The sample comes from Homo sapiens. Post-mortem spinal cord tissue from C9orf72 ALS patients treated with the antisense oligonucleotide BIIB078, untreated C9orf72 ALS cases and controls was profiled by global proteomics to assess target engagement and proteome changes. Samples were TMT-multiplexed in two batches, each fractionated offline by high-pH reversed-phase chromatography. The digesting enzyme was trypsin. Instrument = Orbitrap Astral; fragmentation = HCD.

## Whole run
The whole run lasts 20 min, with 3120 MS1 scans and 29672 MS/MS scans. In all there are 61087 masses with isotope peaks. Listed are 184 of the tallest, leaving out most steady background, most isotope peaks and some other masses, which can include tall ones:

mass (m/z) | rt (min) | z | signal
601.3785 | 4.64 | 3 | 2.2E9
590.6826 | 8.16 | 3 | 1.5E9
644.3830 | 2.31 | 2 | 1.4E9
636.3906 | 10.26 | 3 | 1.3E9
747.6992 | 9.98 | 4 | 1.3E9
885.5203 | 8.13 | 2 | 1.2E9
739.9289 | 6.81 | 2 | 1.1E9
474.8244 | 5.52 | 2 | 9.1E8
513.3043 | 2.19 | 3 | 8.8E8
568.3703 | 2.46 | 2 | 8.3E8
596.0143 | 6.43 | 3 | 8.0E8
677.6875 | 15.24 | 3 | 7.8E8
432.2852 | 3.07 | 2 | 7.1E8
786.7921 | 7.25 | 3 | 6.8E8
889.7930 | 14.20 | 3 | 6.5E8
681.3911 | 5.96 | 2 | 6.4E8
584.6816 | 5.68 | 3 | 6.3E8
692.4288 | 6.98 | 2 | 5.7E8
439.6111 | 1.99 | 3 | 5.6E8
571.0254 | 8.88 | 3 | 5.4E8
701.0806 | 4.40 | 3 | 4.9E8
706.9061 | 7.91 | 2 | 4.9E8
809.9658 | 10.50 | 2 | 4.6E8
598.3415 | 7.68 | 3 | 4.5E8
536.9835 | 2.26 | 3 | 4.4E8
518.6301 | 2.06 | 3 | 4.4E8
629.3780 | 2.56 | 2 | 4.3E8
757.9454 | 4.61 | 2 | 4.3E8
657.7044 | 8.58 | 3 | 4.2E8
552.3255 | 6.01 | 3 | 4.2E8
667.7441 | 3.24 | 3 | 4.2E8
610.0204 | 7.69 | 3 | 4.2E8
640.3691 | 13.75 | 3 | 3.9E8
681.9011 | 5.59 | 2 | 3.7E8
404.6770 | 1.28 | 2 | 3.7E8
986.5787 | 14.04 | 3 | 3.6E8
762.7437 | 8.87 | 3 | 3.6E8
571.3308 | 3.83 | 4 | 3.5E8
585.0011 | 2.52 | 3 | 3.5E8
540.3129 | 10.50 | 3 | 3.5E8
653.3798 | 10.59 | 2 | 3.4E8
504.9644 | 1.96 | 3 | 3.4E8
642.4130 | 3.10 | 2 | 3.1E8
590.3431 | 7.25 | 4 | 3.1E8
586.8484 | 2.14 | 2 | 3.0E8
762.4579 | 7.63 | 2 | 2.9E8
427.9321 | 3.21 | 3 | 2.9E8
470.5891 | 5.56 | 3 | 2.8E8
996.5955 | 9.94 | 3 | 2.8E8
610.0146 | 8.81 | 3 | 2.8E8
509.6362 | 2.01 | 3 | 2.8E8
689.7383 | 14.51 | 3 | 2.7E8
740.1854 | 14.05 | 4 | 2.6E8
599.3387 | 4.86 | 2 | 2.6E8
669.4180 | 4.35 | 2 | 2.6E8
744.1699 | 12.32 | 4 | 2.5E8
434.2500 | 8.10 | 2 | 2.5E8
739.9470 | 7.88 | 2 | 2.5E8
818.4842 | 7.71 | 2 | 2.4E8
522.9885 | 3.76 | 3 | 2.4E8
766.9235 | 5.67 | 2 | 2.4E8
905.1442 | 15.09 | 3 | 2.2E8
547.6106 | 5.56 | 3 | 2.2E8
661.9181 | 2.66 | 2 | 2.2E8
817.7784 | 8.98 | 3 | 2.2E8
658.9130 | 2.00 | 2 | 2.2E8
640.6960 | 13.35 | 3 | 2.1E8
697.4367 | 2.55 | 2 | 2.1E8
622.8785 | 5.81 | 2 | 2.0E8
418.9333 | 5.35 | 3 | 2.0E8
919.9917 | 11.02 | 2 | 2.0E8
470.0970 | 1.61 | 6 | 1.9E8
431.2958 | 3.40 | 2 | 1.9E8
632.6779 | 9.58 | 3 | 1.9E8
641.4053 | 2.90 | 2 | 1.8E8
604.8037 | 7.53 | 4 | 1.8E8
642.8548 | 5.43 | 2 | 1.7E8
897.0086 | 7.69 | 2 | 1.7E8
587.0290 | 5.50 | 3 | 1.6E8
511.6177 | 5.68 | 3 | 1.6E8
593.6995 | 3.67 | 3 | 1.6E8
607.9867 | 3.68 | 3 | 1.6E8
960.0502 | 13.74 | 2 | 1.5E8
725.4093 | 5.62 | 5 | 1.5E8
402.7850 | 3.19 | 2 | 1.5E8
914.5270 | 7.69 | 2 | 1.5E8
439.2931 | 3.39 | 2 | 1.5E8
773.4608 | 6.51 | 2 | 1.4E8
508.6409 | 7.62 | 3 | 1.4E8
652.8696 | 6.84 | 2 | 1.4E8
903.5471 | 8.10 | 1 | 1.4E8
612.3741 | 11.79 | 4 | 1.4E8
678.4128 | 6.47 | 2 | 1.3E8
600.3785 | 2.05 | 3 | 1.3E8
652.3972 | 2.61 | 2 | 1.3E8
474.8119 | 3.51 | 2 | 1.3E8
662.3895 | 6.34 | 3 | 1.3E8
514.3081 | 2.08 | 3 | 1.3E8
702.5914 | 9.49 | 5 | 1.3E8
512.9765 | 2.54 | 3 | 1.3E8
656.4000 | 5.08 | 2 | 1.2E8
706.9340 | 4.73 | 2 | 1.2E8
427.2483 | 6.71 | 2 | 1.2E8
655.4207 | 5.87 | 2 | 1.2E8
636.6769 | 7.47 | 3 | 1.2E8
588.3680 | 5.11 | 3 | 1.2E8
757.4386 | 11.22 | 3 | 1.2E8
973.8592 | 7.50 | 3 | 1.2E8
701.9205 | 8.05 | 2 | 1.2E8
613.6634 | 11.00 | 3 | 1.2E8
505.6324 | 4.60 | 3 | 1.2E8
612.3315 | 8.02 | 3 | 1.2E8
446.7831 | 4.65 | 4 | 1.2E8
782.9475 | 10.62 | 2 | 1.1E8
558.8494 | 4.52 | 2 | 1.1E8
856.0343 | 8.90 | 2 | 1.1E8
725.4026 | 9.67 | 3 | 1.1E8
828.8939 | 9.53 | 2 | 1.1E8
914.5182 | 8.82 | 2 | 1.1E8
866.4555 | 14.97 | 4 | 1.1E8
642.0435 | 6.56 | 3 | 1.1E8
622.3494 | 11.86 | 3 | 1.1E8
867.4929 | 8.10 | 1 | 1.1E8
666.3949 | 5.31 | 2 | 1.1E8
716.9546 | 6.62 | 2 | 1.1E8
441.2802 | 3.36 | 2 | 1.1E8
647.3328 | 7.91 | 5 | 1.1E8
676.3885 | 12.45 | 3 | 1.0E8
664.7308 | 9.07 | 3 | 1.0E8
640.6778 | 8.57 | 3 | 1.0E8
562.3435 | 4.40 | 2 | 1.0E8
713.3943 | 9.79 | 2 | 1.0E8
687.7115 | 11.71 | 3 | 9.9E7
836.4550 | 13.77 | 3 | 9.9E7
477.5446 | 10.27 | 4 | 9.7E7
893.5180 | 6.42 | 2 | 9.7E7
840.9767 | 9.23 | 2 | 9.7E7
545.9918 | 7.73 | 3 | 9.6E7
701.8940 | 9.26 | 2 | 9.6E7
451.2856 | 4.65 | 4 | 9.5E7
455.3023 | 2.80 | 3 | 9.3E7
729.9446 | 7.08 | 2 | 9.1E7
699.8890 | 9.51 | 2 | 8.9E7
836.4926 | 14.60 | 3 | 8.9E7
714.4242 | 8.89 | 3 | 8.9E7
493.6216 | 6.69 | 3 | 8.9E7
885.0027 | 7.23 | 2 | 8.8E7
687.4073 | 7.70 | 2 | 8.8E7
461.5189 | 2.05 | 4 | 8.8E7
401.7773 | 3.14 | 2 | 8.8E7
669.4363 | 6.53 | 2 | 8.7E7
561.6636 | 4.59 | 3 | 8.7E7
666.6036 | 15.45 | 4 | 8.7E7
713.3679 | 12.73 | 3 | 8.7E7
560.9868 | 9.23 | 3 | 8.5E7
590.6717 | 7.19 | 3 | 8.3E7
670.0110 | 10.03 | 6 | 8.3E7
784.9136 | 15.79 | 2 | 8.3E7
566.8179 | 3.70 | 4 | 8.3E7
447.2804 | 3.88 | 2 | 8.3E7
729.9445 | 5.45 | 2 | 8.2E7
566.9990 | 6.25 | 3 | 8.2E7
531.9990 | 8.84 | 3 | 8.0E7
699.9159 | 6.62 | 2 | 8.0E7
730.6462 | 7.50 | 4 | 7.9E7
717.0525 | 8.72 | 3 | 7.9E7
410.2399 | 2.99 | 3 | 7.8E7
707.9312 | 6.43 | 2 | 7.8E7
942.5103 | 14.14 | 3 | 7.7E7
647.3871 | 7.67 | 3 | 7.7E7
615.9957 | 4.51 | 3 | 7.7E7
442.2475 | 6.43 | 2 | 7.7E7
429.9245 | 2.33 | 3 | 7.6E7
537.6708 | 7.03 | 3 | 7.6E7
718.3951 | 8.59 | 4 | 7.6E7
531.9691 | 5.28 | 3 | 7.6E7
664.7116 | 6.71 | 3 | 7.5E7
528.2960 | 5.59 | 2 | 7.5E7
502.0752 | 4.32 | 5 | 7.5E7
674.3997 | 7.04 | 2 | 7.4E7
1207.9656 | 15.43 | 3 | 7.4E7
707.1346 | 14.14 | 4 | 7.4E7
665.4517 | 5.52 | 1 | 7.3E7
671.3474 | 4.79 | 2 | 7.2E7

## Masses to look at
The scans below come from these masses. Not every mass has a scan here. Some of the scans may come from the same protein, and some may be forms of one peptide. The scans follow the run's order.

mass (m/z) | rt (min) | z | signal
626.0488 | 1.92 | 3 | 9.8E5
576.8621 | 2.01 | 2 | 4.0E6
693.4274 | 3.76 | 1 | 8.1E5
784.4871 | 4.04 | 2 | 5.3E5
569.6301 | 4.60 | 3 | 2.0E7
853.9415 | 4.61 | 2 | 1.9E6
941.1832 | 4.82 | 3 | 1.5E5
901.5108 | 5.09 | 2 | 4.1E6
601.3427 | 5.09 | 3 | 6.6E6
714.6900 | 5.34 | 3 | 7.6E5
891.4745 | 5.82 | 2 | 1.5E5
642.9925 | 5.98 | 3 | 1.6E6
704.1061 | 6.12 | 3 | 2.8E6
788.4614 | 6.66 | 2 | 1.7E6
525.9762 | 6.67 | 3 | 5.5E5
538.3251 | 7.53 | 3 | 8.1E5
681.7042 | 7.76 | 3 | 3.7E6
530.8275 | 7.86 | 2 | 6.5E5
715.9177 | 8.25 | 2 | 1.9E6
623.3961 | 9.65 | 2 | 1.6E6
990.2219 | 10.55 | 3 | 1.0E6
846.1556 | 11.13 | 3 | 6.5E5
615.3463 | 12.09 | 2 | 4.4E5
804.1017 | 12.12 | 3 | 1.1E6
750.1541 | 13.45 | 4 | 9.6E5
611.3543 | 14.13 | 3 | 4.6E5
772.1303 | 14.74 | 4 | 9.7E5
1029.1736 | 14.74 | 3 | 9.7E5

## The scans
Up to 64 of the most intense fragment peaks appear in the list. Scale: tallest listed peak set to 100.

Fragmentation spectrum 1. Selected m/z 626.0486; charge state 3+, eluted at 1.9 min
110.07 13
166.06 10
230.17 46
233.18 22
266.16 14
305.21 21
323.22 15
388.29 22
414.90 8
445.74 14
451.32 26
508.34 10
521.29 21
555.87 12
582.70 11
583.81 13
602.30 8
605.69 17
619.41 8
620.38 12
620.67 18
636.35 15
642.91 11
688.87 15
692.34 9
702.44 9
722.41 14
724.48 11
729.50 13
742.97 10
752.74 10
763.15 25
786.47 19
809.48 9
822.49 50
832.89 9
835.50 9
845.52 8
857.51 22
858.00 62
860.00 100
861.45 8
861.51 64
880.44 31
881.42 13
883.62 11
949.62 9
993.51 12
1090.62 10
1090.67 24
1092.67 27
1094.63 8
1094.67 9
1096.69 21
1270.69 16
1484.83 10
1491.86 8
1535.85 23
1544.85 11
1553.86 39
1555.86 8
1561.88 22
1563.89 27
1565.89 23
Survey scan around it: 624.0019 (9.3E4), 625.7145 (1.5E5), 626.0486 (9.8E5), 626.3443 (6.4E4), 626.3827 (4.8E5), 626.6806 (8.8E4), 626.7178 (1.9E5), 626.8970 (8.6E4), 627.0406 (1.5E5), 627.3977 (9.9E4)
Assigned peaks: cleaved tag = 305.21, y1 = 451.32, b2 = 521.29, y4++ = 555.87, prec-NH3+++ = 620.38, y6++ = 642.91, b6 = 880.44, y2 = 883.62, b7 = 993.51
Leading candidate: (+304.21)-SEASSNLK(+304.21)K(+304.21)
Match confidence: fairly high, 90%
Source protein: Inverted formin-2 (INF2, Q27J81)

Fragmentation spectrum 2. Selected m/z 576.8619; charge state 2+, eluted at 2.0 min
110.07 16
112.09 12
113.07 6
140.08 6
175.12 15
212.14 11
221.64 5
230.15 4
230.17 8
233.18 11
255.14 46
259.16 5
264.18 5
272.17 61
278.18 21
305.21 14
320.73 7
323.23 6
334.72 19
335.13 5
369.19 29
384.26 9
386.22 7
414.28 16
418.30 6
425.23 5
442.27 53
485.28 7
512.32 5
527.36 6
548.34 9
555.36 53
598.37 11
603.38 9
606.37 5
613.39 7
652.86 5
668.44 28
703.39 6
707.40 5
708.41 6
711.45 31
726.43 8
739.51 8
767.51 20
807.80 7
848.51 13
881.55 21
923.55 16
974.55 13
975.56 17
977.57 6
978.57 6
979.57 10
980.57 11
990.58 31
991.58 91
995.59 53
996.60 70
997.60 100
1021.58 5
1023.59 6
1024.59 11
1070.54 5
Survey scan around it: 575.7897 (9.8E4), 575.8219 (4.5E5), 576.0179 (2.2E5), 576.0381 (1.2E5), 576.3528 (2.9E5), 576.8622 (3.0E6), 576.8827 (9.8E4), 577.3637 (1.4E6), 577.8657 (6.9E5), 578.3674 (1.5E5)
Assigned peaks: Imm-H = 110.07, Imm-R-NH3 = 112.09, y1 = 175.12, y2-NH3 = 255.14, y2 = 272.17, cleaved tag = 305.21, y3-NH3 = 369.19, b4++ = 384.26, y3 = 386.22, a1 = 414.28, b1 = 442.27, y4 = 485.28, a2 = 527.36, b2 = 555.36, y5 = 598.37, b3 = 668.44, y6 = 711.45, a4 = 739.51, b4 = 767.51, b5 = 881.55
Leading candidate: (+304.21)-HLLVNPR
Match confidence: high, 99%
Source protein: Actin-related protein 10 (ACTR10, Q9NZ32)

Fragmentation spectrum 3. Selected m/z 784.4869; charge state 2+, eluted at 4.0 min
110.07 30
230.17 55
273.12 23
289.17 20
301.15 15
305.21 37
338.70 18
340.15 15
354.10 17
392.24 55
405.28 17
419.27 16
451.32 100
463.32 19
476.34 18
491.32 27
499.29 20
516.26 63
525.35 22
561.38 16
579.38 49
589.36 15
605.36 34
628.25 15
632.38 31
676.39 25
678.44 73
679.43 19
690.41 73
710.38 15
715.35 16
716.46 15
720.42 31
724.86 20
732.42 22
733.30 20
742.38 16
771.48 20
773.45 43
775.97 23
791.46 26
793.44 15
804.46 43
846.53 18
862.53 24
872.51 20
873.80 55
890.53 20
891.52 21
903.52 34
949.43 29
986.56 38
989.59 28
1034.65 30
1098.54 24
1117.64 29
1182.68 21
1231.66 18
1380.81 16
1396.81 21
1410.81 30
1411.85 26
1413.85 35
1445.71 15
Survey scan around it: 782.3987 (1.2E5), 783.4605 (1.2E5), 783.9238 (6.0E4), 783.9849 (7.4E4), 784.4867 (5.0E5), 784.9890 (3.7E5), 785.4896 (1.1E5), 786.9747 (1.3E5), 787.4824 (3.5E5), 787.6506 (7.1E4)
Assigned peaks: int. AQT = 301.15, cleaved tag = 305.21, b1 = 392.24, y1 = 451.32, a2 = 463.32, b2 = 491.32, y2 = 579.38, y3 = 678.44, b4 = 690.41, b5-H2O = 773.45, prec-NH3++ = 775.97, b5 = 791.46, a6 = 862.53, b6-H2O = 872.51, b6 = 890.53, b7 = 989.59, b8 = 1117.64
Leading candidate: (+304.21)-SVAQTVVQK(+304.21)
Match confidence: high, 99%
Source protein: Plakophilin-2 (PKP2, Q99959)

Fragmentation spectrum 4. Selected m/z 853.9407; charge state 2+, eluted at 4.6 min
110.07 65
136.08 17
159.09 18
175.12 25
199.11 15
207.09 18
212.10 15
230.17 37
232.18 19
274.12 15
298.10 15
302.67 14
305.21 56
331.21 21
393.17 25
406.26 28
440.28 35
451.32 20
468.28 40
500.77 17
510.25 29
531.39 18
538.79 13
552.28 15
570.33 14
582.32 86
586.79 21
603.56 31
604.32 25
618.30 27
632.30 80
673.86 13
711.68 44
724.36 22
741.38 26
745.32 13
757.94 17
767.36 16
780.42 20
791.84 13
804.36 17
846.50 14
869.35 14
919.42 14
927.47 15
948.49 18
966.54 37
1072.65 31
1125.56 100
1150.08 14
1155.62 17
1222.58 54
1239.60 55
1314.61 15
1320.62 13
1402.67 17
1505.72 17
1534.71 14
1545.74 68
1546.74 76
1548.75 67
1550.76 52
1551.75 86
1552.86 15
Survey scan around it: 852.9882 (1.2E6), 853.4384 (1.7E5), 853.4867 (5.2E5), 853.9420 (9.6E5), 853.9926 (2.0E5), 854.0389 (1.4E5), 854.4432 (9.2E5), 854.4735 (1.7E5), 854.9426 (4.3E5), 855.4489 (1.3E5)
Assigned peaks: Imm-H = 110.07, Imm-Y = 136.08, Imm-W = 159.09, y1 = 175.12, y5++ = 302.67, cleaved tag = 305.21, y3 = 331.21, a1 = 440.28, b1 = 468.28, int. HC(+57.02)IV = 510.25, b6++ = 552.28, b2 = 582.32, y5 = 604.32, b7++ = 632.30, y6-NH3 = 724.36, y6 = 741.38, b4 = 780.42, y7 = 927.47, b5-H2O = 948.49, y9 = 1125.56, y10-NH3 = 1222.58, y10 = 1239.60
Leading candidate: (+304.21)-YNPTWHC(+57.02)IVGR
Match confidence: high, 99%
Source protein: Dynein light chain 1, cytoplasmic (DYNLL1, P63167) (or a close relative)

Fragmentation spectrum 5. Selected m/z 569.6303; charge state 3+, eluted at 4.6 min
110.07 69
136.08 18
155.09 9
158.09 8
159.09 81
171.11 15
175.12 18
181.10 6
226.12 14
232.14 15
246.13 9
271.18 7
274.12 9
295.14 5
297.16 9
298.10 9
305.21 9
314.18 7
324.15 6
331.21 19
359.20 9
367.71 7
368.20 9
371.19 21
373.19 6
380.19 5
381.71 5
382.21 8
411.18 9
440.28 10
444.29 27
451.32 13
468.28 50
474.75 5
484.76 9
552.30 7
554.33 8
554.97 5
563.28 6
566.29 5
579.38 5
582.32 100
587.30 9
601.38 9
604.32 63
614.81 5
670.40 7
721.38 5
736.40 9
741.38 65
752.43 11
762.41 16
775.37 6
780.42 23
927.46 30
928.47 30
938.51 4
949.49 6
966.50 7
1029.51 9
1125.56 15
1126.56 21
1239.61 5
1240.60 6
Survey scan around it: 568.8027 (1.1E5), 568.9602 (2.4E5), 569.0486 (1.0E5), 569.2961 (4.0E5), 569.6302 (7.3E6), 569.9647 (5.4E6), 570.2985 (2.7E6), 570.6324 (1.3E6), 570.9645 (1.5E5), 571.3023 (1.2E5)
Same neutral mass as scan 4, in a different charge state and at about the same time. Recurring here: that scan's b4, y1, y3, y5, y6, y7, y9 and y10.
Assigned peaks: Imm-H = 110.07, Imm-Y = 136.08, y1-NH3 = 158.09, Imm-W = 159.09, y1 = 175.12, y2 = 232.14, int. C(+57.02)I-CO = 246.13, int. C(+57.02)I = 274.12, int. HC(+57.02) = 298.10, cleaved tag = 305.21, y3-NH3 = 314.18, int. WH = 324.15, y3 = 331.21, y6++ = 371.19, int. HC(+57.02)I = 411.18, a1 = 440.28, y4 = 444.29, b1 = 468.28, a2 = 554.33, y9++ = 563.28, b2 = 582.32, y5-NH3 = 587.30, y5 = 604.32, y6 = 741.38, a4 = 752.43, b4-H2O = 762.41, b4 = 780.42, y7 = 927.46, y7 isotope = 928.47, b5 = 966.50, y9 = 1125.56, y9 isotope = 1126.56, y10 = 1239.61, y10 isotope = 1240.60
Leading candidate: (+304.21)-YNPTWHC(+57.02)IVGR
Match confidence: high, 99%
Source protein: Dynein light chain 1, cytoplasmic (DYNLL1, P63167) (or a close relative)

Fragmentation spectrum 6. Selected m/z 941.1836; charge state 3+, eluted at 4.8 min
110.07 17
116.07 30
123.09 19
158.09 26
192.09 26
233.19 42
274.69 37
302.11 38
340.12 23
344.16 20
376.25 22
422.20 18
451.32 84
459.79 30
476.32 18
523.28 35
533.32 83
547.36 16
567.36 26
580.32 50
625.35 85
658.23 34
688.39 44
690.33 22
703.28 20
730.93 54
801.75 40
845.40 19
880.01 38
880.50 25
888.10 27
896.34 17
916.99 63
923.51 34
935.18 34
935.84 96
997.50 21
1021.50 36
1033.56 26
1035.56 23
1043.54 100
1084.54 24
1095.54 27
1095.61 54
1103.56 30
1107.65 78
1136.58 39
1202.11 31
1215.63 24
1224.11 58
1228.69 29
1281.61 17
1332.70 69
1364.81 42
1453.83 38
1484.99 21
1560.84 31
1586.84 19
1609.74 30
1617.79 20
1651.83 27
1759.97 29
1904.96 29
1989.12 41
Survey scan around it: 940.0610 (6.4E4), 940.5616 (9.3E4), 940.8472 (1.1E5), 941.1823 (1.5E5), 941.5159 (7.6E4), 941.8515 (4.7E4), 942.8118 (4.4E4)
Assigned peaks: Imm-H = 110.07, y1 = 451.32, y5++ = 459.79, b2 = 533.32, b8++ = 580.32, y19+++ = 801.75, y13++ = 880.01, y14++ = 923.51, prec-NH3+++ = 935.18, y19++ = 1202.11, y9-H2O = 1364.81, y10 = 1453.83
Leading candidate: (+304.21)-IDHTGFSPHAAIYSTRPDVK(+304.21) isolated at M+1
Match confidence: low, 60%
Source protein: Gamma-adducin (ADD3, Q9UEY8), if the peptide is right

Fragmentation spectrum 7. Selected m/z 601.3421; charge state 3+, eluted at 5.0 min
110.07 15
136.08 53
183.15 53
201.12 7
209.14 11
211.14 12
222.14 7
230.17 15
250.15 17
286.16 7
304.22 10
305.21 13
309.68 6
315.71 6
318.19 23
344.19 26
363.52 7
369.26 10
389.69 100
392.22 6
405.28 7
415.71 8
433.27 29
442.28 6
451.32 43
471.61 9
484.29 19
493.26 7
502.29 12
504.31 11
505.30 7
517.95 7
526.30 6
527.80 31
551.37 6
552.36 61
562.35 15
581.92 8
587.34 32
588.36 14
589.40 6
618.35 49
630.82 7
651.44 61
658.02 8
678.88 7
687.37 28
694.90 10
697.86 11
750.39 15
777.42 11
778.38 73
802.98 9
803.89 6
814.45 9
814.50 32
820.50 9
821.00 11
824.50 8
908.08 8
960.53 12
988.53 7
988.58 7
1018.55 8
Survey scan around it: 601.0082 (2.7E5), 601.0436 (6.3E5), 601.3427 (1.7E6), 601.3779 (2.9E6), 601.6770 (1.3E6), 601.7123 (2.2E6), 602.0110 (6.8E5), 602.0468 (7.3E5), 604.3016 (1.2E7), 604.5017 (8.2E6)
Assigned peaks: Imm-Y = 136.08, cleaved tag = 305.21, a1 = 405.28, b1 = 433.27, y1 = 451.32, b2 = 504.31, y2 = 552.36, b3 = 618.35, y3 = 651.44, a4 = 750.39, b4 = 778.38, y4 = 814.50
Leading candidate: (+304.21)-QANC(+57.02)PLYVTK(+304.21)
Match confidence: high, 99%
Source protein: Dihydropyrimidinase-related protein 4 (DPYSL4, O14531)

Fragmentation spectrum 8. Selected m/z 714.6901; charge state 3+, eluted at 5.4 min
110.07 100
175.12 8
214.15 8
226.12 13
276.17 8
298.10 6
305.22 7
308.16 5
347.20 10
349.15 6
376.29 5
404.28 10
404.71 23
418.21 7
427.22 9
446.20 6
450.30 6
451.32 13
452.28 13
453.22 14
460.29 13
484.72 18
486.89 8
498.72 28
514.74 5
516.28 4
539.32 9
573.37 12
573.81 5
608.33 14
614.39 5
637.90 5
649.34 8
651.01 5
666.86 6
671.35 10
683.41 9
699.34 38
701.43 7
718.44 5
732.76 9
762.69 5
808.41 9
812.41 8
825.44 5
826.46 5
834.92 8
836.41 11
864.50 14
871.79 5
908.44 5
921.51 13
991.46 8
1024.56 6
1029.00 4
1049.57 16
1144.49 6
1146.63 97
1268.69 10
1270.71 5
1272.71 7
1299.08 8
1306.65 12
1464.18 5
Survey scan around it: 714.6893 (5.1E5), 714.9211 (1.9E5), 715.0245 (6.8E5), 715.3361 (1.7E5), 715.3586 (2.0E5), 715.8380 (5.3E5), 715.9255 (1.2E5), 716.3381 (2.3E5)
Assigned peaks: Imm-H = 110.07, y1 = 175.12, int. PQ = 226.12, y2 = 276.17, int. C(+57.02)H = 298.10, cleaved tag = 305.22, y3 = 347.20, int. QGY = 349.15, int. PQGY = 446.20, b1 = 452.28, y4 = 460.29, b5++ = 498.72, y9-H2O++ = 516.28, b2 = 539.32, y5 = 573.37, y10++ = 573.81, a3 = 671.35, y6-H2O = 683.41, b3 = 699.34, y6 = 701.43, a4 = 808.41, b4 = 836.41, y7 = 864.50, y8 = 921.51, y9 = 1049.57, y10 = 1146.63, y11 = 1306.65
Leading candidate: (+304.21)-FSC(+57.02)HC(+57.02)PQGYQLLATR
Match confidence: high, 99%
Source protein: EGF-containing fibulin-like extracellular matrix protein 2 (EFEMP2, O95967)

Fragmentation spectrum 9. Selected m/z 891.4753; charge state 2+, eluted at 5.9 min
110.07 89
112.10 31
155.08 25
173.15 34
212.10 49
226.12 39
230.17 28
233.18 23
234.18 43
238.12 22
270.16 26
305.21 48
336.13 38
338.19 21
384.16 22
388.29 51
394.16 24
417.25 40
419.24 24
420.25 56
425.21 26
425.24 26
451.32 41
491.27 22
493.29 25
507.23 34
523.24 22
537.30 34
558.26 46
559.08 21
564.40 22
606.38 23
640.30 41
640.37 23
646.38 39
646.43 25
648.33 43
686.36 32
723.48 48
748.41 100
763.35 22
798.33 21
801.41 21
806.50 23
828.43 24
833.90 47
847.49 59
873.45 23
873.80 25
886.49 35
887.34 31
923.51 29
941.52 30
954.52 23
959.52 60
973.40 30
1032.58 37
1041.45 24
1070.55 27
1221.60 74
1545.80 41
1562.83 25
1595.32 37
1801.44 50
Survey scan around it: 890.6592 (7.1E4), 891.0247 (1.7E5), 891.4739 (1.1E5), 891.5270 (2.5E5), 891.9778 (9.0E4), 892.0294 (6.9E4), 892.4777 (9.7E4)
Assigned peaks: cleaved tag = 305.21, y1 = 451.32, b2 = 537.30, b3-NH3 = 648.33, b4 = 828.43, b5-H2O = 923.51, b5 = 941.52, y5 = 954.52, b6 = 1070.55
Leading candidate: (+304.21)-MTQYLENM(+15.99)K(+304.21)
Match confidence: fairly high, 90%
Source protein: NADH-cytochrome b5 reductase 2 (CYB5R2, Q6BCY4)

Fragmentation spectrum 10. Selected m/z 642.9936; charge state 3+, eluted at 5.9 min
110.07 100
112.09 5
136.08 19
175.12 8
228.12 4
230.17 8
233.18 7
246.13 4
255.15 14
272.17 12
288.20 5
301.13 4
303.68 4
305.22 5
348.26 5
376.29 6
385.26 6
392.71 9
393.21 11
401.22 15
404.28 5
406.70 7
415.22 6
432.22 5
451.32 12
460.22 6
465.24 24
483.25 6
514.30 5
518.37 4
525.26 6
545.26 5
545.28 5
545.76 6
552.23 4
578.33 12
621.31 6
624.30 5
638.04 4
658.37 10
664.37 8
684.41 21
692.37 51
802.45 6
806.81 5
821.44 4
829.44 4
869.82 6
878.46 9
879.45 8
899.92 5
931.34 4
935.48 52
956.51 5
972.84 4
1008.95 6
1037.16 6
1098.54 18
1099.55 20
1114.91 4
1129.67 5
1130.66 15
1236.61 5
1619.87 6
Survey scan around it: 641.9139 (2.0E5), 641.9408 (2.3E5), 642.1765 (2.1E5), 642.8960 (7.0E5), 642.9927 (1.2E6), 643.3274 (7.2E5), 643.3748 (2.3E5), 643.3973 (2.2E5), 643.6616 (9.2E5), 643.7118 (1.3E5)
Assigned peaks: Imm-H = 110.07, Imm-R-NH3 = 112.09, Imm-Y = 136.08, y1 = 175.12, y2-NH3 = 255.15, y2 = 272.17, int. HY = 301.13, cleaved tag = 305.22, y3 = 385.26, b4-NH3++ = 406.70, b4++ = 415.22, b1 = 465.24, b6++ = 525.26, b7-NH3++ = 545.26, y4 = 545.28, b7-NH3++ isotope = 545.76, b2 = 578.33, y5 = 658.37, a3 = 664.37, b3 = 692.37, y6 = 821.44, b4 = 829.44, y7 = 878.46, y8 = 935.48, y9 = 1098.54, y9 isotope = 1099.55
Leading candidate: (+304.21)-C(+57.02)INHYGGYLC(+57.02)LPR
Match confidence: high, 99%
Source protein: EGF-containing fibulin-like extracellular matrix protein 2 (EFEMP2, O95967)

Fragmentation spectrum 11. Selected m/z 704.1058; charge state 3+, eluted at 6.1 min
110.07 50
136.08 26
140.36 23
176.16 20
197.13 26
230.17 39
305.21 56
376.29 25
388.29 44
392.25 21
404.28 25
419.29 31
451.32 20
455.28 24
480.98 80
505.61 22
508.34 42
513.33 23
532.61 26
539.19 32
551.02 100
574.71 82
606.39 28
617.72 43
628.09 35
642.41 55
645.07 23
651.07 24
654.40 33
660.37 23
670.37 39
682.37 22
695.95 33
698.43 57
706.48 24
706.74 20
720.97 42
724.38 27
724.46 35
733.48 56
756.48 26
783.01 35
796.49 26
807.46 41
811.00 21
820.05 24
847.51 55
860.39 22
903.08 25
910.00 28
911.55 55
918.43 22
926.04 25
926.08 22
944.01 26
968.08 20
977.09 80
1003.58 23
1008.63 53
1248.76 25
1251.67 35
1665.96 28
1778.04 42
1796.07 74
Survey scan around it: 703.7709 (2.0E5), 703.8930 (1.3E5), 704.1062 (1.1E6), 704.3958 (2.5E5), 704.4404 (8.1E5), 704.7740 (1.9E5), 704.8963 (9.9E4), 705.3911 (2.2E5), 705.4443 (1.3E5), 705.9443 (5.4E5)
Assigned peaks: cleaved tag = 305.21, b3++ = 455.28, y6 = 670.37, prec-NH3+++ = 698.43, b5++ = 720.97, b9++ = 926.08, b4 = 1008.63
Leading candidate: (+304.21)-K(+304.21)GDVK(+304.21)PLAEQI
Match confidence: low, 45%
Source protein: Liver carboxylesterase 1 (CES1, P23141), if the peptide is right

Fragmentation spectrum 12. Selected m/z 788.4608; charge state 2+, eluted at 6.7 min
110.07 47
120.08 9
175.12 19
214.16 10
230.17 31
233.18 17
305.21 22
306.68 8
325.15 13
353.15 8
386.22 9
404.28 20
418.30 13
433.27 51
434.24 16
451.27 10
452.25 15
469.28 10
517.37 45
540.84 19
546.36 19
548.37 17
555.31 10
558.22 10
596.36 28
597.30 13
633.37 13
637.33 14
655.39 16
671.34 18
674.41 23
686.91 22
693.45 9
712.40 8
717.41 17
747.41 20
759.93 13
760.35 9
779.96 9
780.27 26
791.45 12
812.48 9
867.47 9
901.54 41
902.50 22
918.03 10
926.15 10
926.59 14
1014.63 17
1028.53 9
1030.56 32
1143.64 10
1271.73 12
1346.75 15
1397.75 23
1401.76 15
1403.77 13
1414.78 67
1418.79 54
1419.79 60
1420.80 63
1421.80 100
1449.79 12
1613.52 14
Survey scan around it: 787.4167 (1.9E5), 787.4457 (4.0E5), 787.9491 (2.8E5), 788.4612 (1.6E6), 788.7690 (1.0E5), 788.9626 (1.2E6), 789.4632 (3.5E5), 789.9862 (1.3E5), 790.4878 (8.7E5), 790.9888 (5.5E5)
Assigned peaks: y1 = 175.12, cleaved tag = 305.21, y7-NH3++ = 386.22, b1 = 433.27, y4 = 434.24, b2 = 546.36, b3 = 674.41, prec-NH3++ = 779.96, b5 = 901.54, y8 = 902.50, b6 = 1014.63, y9 = 1030.56, y10 = 1143.64
Leading candidate: (+304.21)-QLQNIIQATSR
Match confidence: high, 99%
Source protein: Desmoplakin (DSP, P15924)

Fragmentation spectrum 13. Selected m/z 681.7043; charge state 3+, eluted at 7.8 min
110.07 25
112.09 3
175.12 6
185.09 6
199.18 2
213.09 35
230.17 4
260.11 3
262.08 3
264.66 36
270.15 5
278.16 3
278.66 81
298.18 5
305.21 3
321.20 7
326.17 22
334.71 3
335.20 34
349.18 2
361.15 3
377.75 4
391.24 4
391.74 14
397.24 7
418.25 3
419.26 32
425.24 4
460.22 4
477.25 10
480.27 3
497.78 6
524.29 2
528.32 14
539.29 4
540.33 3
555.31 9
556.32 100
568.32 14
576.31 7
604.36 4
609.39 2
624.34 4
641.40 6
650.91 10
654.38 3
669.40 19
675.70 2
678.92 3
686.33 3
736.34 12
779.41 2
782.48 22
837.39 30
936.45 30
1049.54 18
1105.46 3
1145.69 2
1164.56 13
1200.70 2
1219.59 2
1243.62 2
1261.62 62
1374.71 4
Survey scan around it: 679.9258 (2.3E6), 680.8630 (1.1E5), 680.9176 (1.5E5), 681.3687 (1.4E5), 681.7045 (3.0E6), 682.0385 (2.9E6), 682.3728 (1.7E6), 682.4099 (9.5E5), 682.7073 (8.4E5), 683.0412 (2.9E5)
Assigned peaks: Imm-H = 110.07, Imm-R-NH3 = 112.09, y1 = 175.12, int. PD-CO = 185.09, int. PD = 213.09, int. C(+57.02)V = 260.11, int. TC(+57.02) = 262.08, b2-NH3++ = 270.15, b2++ = 278.66, cleaved tag = 305.21, int. LPD = 326.17, b3++ = 335.20, y3 = 349.18, int. VTC(+57.02) = 361.15, b4++ = 391.74, b1 = 419.26, int. PDIV = 425.24, y4-NH3 = 460.22, y4 = 477.25, b6++ = 497.78, a2 = 528.32, b2-NH3 = 539.29, b2 = 556.32, y5 = 576.31, a3 = 641.40, b9++ = 654.38, b3 = 669.40, prec-H2O+++ = 675.70, y6 = 736.34, b4 = 782.48, y7 = 837.39, y8 = 936.45, y9 = 1049.54, y10 = 1164.56, y11-H2O = 1243.62, y11 = 1261.62, y12 = 1374.71
Leading candidate: (+304.21)-NHLLPDIVTC(+57.02)VQSSR
Match confidence: high, 99%
Source protein: Cancer-related nucleoside-triphosphatase (NTPCR, Q9BSD7)

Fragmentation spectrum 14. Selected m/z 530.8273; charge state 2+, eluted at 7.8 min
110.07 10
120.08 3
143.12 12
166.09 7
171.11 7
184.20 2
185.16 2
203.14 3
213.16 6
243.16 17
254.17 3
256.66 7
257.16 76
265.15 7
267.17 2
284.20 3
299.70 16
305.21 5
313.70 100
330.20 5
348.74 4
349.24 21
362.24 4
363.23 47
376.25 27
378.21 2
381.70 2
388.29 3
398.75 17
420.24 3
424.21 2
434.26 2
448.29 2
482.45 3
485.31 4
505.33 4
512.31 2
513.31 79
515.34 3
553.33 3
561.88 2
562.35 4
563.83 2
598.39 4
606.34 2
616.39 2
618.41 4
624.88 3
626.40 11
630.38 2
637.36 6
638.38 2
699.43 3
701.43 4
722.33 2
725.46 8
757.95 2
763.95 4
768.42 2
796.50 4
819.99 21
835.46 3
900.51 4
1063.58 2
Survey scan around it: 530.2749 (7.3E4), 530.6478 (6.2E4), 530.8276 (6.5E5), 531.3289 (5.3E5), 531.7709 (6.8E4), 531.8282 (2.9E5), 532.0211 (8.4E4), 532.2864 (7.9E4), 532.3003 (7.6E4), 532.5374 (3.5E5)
Assigned peaks: Imm-H = 110.07, Imm-F = 120.08, y1 = 166.09, y2 = 265.15, int. LVA = 284.20, cleaved tag = 305.21, b4++ = 363.23, b1 = 376.25, b5++ = 398.75, b6++ = 448.29, a2 = 485.31, b2 = 513.31, a3 = 598.39, b3 = 626.40, b4 = 725.46, b5 = 796.50
Leading candidate: (+304.21)-AHLVAVF
Match confidence: high, 98%
Source protein: Annexin A11 (ANXA11, P50995)

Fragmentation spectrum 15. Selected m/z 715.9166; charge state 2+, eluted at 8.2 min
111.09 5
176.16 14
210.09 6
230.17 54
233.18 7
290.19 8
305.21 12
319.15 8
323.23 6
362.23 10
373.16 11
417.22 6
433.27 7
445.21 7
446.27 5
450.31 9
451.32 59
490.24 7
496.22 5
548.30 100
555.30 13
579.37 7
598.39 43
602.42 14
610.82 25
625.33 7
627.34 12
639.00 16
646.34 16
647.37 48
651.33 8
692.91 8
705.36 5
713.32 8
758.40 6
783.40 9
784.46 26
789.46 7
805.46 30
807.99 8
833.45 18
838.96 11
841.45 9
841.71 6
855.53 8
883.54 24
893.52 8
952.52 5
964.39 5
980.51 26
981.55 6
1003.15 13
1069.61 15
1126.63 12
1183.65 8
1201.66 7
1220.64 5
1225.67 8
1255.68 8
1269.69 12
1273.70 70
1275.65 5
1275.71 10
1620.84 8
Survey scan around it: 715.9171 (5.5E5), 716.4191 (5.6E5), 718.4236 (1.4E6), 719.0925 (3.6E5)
Assigned peaks: cleaved tag = 305.21, b1 = 362.23, b2 = 433.27, y1 = 451.32, b3 = 548.30, y2 = 598.39, b4 = 647.37, y3 = 784.46, a5 = 805.46, b5 = 833.45, y4 = 883.54, a6 = 952.52, b6 = 980.51, y6 = 1069.61
Leading candidate: (+304.21)-GADVWFK(+304.21)
Match confidence: high, 99%
Source protein: Protein S100-A8 (S100A8, P05109)

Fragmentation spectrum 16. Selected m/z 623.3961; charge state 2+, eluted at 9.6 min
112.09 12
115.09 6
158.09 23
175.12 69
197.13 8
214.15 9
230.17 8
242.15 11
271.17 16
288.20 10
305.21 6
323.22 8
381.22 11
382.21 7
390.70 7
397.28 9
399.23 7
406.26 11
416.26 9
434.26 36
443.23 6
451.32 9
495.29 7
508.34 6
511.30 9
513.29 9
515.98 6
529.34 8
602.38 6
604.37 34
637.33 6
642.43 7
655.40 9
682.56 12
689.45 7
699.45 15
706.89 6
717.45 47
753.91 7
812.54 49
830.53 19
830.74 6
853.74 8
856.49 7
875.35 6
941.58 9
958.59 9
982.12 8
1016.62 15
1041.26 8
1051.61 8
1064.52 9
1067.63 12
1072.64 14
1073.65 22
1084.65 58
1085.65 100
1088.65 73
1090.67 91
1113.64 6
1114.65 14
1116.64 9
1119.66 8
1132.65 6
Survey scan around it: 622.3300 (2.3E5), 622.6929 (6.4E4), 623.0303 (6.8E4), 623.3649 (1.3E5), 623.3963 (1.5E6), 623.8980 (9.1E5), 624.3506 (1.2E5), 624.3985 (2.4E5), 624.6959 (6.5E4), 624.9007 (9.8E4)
Assigned peaks: Imm-R-NH3 = 112.09, y1-NH3 = 158.09, y1 = 175.12, y2-NH3 = 271.17, y2 = 288.20, cleaved tag = 305.21, int. LGLL = 397.28, y3-NH3 = 399.23, a1 = 406.26, y3 = 416.26, b1 = 434.26, y4 = 529.34, b3 = 604.37, y5 = 642.43, a4 = 689.45, y6 = 699.45, b4 = 717.45, y7 = 812.54, b5 = 830.53, b6 = 958.59
Leading candidate: (+304.21)-ELGLLQLR
Match confidence: high, 99%
Source protein: Tetratricopeptide repeat protein 39B (TTC39B, Q5VTQ0)

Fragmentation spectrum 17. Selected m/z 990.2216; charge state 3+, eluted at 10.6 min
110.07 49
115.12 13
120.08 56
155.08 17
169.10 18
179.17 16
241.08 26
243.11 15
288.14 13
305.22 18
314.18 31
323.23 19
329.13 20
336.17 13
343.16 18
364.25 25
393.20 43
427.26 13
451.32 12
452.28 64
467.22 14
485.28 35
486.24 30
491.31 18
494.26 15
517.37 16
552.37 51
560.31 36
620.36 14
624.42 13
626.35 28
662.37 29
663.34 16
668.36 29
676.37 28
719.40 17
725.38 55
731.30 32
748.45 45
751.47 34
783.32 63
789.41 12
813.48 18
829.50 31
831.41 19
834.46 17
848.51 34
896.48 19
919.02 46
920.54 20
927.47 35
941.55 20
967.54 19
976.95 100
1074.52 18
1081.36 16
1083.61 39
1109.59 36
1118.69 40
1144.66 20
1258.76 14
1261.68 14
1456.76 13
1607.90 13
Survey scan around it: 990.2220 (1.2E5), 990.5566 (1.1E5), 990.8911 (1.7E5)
Assigned peaks: Imm-H = 110.07, cleaved tag = 305.22, y1 = 451.32, b5++ = 485.28, y2 = 552.37, b8++ = 626.35, b9-NH3++ = 668.36, b3 = 719.40, b10-H2O++ = 725.38, y4 = 751.47, y5 = 848.51, b13-NH3++ = 896.48, b6 = 1083.61, b17++ = 1109.59
Leading candidate: (+304.21)-WIDIHNPATN(+0.98)EVIGRVPQATK(+304.21)
Match confidence: medium, 65%
Source protein: Methylmalonate-semialdehyde/malonate-semialdehyde dehydrogenase [acylating], mitochondrial (ALDH6A1, Q02252), if the peptide is right

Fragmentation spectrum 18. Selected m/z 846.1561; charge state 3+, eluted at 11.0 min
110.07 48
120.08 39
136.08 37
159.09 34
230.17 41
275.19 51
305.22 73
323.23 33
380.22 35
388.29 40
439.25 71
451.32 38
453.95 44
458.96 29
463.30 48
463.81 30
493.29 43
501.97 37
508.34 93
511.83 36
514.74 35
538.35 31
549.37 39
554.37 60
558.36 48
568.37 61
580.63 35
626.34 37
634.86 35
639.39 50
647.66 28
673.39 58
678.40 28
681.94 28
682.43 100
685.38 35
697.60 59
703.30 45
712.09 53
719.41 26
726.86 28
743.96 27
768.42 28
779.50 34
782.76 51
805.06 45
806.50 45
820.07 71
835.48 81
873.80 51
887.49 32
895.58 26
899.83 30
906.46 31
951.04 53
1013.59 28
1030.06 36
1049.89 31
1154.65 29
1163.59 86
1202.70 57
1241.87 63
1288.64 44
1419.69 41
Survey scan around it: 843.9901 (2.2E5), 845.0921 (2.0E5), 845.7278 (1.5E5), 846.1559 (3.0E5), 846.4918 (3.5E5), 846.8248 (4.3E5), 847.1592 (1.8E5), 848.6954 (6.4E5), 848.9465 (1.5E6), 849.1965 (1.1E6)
Assigned peaks: Imm-Y = 136.08, cleaved tag = 305.22, int. PIID = 439.25, y1 = 451.32, b3++ = 463.30, b2 = 493.29, y2 = 508.34, b4++ = 511.83, b5++ = 568.37, y3 = 639.39, b7++ = 682.43, y4 = 768.42, y12-H2O++ = 1013.59, y8 = 1288.64
Leading candidate: (+304.21)-STK(+304.21)PIIDLYEEMGK(+304.21)
Match confidence: high, 99%
Source protein: UMP-CMP kinase (CMPK1, P30085)

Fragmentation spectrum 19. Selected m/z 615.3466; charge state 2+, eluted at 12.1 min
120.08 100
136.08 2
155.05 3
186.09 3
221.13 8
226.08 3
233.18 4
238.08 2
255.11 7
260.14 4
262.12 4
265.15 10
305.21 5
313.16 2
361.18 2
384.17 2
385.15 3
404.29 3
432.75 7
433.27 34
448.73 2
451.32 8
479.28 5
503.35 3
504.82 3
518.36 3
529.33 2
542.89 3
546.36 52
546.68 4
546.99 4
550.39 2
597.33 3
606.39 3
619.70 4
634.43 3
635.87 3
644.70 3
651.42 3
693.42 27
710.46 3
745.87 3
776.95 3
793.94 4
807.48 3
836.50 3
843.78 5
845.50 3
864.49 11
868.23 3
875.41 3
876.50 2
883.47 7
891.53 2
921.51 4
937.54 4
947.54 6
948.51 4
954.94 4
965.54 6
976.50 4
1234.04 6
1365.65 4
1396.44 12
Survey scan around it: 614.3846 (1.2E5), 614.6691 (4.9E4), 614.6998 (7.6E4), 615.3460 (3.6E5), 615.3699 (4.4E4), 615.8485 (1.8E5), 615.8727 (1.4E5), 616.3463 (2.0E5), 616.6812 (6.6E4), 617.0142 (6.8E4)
Assigned peaks: Imm-F = 120.08, int. FN = 262.12, y2 = 265.15, cleaved tag = 305.21, b1 = 433.27, a2 = 518.36, b2-NH3 = 529.33, b2 = 546.36, b3 = 693.42, b4 = 807.48, a5 = 836.50, b5 = 864.49, a6 = 937.54, b6-H2O = 947.54, b6-NH3 = 948.51, b6 = 965.54
Leading candidate: (+304.21)-QIFNGTFV
Match confidence: high, 98%
Source protein: Large ribosomal subunit protein uL30 (RPL7, P18124)

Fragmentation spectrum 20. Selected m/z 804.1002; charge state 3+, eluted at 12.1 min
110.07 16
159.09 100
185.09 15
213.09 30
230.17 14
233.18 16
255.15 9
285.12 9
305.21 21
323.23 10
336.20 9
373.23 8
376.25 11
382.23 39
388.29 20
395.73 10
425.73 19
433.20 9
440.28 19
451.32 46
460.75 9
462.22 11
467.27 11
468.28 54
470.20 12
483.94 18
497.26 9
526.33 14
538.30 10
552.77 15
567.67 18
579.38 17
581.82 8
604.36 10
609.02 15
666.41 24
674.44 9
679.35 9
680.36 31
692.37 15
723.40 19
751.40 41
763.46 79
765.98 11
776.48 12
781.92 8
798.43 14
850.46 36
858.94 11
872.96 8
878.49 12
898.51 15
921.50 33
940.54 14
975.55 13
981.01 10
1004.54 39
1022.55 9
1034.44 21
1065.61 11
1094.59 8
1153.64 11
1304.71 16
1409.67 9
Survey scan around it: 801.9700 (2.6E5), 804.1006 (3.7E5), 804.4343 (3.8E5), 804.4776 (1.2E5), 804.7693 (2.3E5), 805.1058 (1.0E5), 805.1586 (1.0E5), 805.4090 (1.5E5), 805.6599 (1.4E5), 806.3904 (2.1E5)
Assigned peaks: Imm-W = 159.09, int. PS = 185.09, int. PD = 213.09, cleaved tag = 305.21, y4-H2O++ = 373.23, y4++ = 382.23, a1 = 440.28, y1 = 451.32, b1 = 468.28, y2 = 579.38, y3 = 666.41, b3 = 680.36, a4 = 723.40, b4 = 751.40, y4 = 763.46, prec-NH3+++ = 798.43, b5 = 850.46, y5 = 878.49, b6 = 921.50, y6 = 975.55, b7-H2O = 1004.54, b7 = 1022.55
Leading candidate: (+304.21)-YPDAVATWLNPDPSQK(+304.21)
Match confidence: high, 99%
Source protein: Osteopontin (SPP1, P10451)

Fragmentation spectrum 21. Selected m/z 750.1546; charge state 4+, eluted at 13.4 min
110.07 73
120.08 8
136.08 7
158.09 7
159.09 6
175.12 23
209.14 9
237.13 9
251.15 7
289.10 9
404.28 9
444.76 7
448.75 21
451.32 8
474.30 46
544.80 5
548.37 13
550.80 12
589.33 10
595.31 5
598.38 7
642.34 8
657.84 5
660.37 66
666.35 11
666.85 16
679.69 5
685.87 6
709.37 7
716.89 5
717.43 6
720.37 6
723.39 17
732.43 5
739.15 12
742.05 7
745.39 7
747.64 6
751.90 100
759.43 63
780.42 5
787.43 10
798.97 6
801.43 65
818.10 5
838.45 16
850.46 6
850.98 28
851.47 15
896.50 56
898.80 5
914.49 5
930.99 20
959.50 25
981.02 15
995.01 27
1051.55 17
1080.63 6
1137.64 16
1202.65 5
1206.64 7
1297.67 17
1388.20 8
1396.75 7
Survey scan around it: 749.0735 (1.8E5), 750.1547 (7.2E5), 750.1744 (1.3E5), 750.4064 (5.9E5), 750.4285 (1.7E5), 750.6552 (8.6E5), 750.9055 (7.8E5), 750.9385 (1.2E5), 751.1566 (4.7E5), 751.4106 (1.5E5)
Assigned peaks: Imm-H = 110.07, y1-NH3 = 158.09, y1 = 175.12, int. HV-CO = 209.14, int. HV = 237.13, int. LH = 251.15, int. C(+57.02)GA = 289.10, b1 = 404.28, b5++ = 444.76, y8++ = 448.75, y4 = 474.30, b7++ = 550.80, y5 = 589.33, b9-H2O++ = 657.84, y6 = 660.37, b9++ = 666.85, b10++ = 723.39, b4 = 732.43, b11++ = 751.90, y7 = 759.43, b12++ = 801.43, b13++ = 850.98, y8 = 896.50, b14++ = 930.99, b15++ = 959.50, b16++ = 995.01, b17++ = 1051.55, y10 = 1080.63, y11 = 1137.64, y12 = 1297.67, y13 = 1396.75
Leading candidate: (+304.21)-VQAERPDTMLGVVC(+57.02)GALHVADVSLR
Match confidence: high, 99%
Source protein: Acetyl-CoA carboxylase 1 (ACACA, Q13085)

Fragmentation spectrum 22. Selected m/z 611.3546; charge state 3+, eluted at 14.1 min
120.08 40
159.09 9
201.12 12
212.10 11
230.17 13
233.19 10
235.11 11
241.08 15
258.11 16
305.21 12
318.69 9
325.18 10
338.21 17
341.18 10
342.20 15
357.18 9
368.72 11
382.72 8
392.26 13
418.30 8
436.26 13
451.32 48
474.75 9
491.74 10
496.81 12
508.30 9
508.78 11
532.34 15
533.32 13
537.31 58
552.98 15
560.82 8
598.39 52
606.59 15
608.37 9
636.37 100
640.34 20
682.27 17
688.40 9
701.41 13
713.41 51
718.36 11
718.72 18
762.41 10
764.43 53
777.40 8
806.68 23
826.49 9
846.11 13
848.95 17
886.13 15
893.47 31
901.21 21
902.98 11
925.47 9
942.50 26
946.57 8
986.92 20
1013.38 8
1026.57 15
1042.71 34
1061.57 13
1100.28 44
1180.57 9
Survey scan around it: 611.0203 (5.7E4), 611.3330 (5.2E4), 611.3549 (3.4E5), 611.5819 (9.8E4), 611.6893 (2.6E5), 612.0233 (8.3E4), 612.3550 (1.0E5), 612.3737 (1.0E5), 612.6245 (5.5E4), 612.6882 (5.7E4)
Assigned peaks: Imm-F = 120.08, cleaved tag = 305.21, int. LLD = 342.20, int. VQE = 357.18, y1 = 451.32, b2 = 537.31, y2 = 598.39, a3 = 608.37, b3 = 636.37, y3 = 713.41, b4 = 764.43, y4 = 826.49, b5 = 893.47
Leading candidate: (+304.21)-TMVQELLDFK(+304.21)
Match confidence: high, 99%
Source protein: Cullin-4B (CUL4B, Q13620)

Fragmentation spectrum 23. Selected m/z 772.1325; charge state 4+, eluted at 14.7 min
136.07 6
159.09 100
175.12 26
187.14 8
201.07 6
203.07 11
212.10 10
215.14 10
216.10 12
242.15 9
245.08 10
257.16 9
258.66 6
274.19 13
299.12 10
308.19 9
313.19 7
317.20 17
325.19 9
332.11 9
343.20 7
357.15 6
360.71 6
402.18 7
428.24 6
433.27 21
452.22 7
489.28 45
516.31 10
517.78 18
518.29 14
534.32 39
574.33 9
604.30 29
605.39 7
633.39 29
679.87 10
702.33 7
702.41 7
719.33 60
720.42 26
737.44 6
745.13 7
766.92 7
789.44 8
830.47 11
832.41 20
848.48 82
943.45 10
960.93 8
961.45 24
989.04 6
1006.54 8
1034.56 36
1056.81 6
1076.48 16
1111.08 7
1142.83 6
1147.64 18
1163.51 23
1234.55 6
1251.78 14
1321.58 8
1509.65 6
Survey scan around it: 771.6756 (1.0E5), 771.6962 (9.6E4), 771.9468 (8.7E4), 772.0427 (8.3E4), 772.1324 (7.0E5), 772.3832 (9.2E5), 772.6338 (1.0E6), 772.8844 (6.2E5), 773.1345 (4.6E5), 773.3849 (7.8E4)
Assigned peaks: Imm-W = 159.09, y1 = 175.12, int. TL-CO = 187.14, int. SD = 203.07, int. TL = 215.14, int. SQ = 216.10, int. LQ = 242.15, int. DE = 245.08, y2-NH3 = 257.16, y2 = 274.19, int. LQT-H2O = 325.19, int. SDE = 332.11, int. LQT = 343.20, int. SQW = 402.18, b1 = 433.27, y4 = 489.28, b2-H2O = 516.31, b2 = 534.32, y5 = 604.30, a3 = 605.39, b3 = 633.39, b4-H2O = 702.41, y6 = 719.33, b4 = 720.42, b5-H2O = 830.47, y7 = 832.41, b5 = 848.48, y8-H2O = 943.45, y18-H2O++ = 960.93, y8 = 961.45, b6 = 1034.56, y9 = 1076.48, b7 = 1147.64, y10 = 1163.51, y11 = 1234.55, y12 = 1321.58, y14 = 1509.65
Leading candidate: (+304.21)-QTVSQWLQTLSGMSASDELDDSQVR
Match confidence: high, 99%
Source protein: Vacuolar protein sorting-associated protein 28 homolog (VPS28, Q9UK41)

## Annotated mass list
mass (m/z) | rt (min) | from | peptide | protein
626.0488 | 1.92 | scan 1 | (+304.21)-SEASSNLK(+304.21)K(+304.21) | INF2
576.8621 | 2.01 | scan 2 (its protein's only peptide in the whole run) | (+304.21)-HLLVNPR | ACTR10 (rests on one peptide)
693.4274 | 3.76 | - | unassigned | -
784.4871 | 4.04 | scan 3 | (+304.21)-SVAQTVVQK(+304.21) | PKP2
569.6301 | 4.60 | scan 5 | (+304.21)-YNPTWHC(+57.02)IVGR | DYNLL1 (or a close relative)
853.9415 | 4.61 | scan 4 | (+304.21)-YNPTWHC(+57.02)IVGR | DYNLL1 (or a close relative)
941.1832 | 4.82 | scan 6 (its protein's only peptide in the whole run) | (+304.21)-IDHTGFSPHAAIYSTRPDVK(+304.21) isolated at M+1 (uncertain) | ADD3, if the peptide is right (rests on one peptide)
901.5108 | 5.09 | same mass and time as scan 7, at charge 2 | (+304.21)-QANC(+57.02)PLYVTK(+304.21) | DPYSL4
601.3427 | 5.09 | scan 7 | (+304.21)-QANC(+57.02)PLYVTK(+304.21) | DPYSL4
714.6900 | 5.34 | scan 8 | (+304.21)-FSC(+57.02)HC(+57.02)PQGYQLLATR | EFEMP2
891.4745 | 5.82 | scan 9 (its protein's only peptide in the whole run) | (+304.21)-MTQYLENM(+15.99)K(+304.21) | CYB5R2 (rests on one peptide)
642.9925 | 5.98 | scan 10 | (+304.21)-C(+57.02)INHYGGYLC(+57.02)LPR | EFEMP2
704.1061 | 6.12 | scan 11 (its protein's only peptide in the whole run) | (+304.21)-K(+304.21)GDVK(+304.21)PLAEQI (only a guess) | CES1, if the peptide is right (rests on one peptide)
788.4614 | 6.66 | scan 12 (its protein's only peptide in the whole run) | (+304.21)-QLQNIIQATSR | DSP (rests on one peptide)
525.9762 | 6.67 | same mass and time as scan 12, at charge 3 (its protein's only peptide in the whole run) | (+304.21)-QLQNIIQATSR | DSP (rests on one peptide)
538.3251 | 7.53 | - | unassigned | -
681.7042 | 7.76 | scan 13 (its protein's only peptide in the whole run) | (+304.21)-NHLLPDIVTC(+57.02)VQSSR | NTPCR (rests on one peptide)
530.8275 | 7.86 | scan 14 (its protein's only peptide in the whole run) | (+304.21)-AHLVAVF | ANXA11 (rests on one peptide)
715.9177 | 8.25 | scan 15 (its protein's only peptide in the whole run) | (+304.21)-GADVWFK(+304.21) | S100A8 (rests on one peptide)
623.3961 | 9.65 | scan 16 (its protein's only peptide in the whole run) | (+304.21)-ELGLLQLR | TTC39B (rests on one peptide)
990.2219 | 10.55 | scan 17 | (+304.21)-WIDIHNPATN(+0.98)EVIGRVPQATK(+304.21) (uncertain) | ALDH6A1, if the peptide is right
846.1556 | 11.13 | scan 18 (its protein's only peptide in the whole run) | (+304.21)-STK(+304.21)PIIDLYEEMGK(+304.21) | CMPK1 (rests on one peptide)
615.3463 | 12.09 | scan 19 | (+304.21)-QIFNGTFV | RPL7
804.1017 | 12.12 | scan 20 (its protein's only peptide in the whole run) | (+304.21)-YPDAVATWLNPDPSQK(+304.21) | SPP1 (rests on one peptide)
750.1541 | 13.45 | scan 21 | (+304.21)-VQAERPDTMLGVVC(+57.02)GALHVADVSLR | ACACA
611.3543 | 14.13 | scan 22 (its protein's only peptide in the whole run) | (+304.21)-TMVQELLDFK(+304.21) | CUL4B (rests on one peptide)
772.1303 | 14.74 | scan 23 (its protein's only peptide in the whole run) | (+304.21)-QTVSQWLQTLSGMSASDELDDSQVR | VPS28 (rests on one peptide)
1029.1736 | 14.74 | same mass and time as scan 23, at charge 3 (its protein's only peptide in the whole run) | (+304.21)-QTVSQWLQTLSGMSASDELDDSQVR | VPS28 (rests on one peptide)

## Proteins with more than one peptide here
- Scans 8 and 10: 2 peptides of EGF-containing fibulin-like extracellular matrix protein 2 (EFEMP2, O95967). These scans cover residues 71-83 and 265-279 of its 443 residues.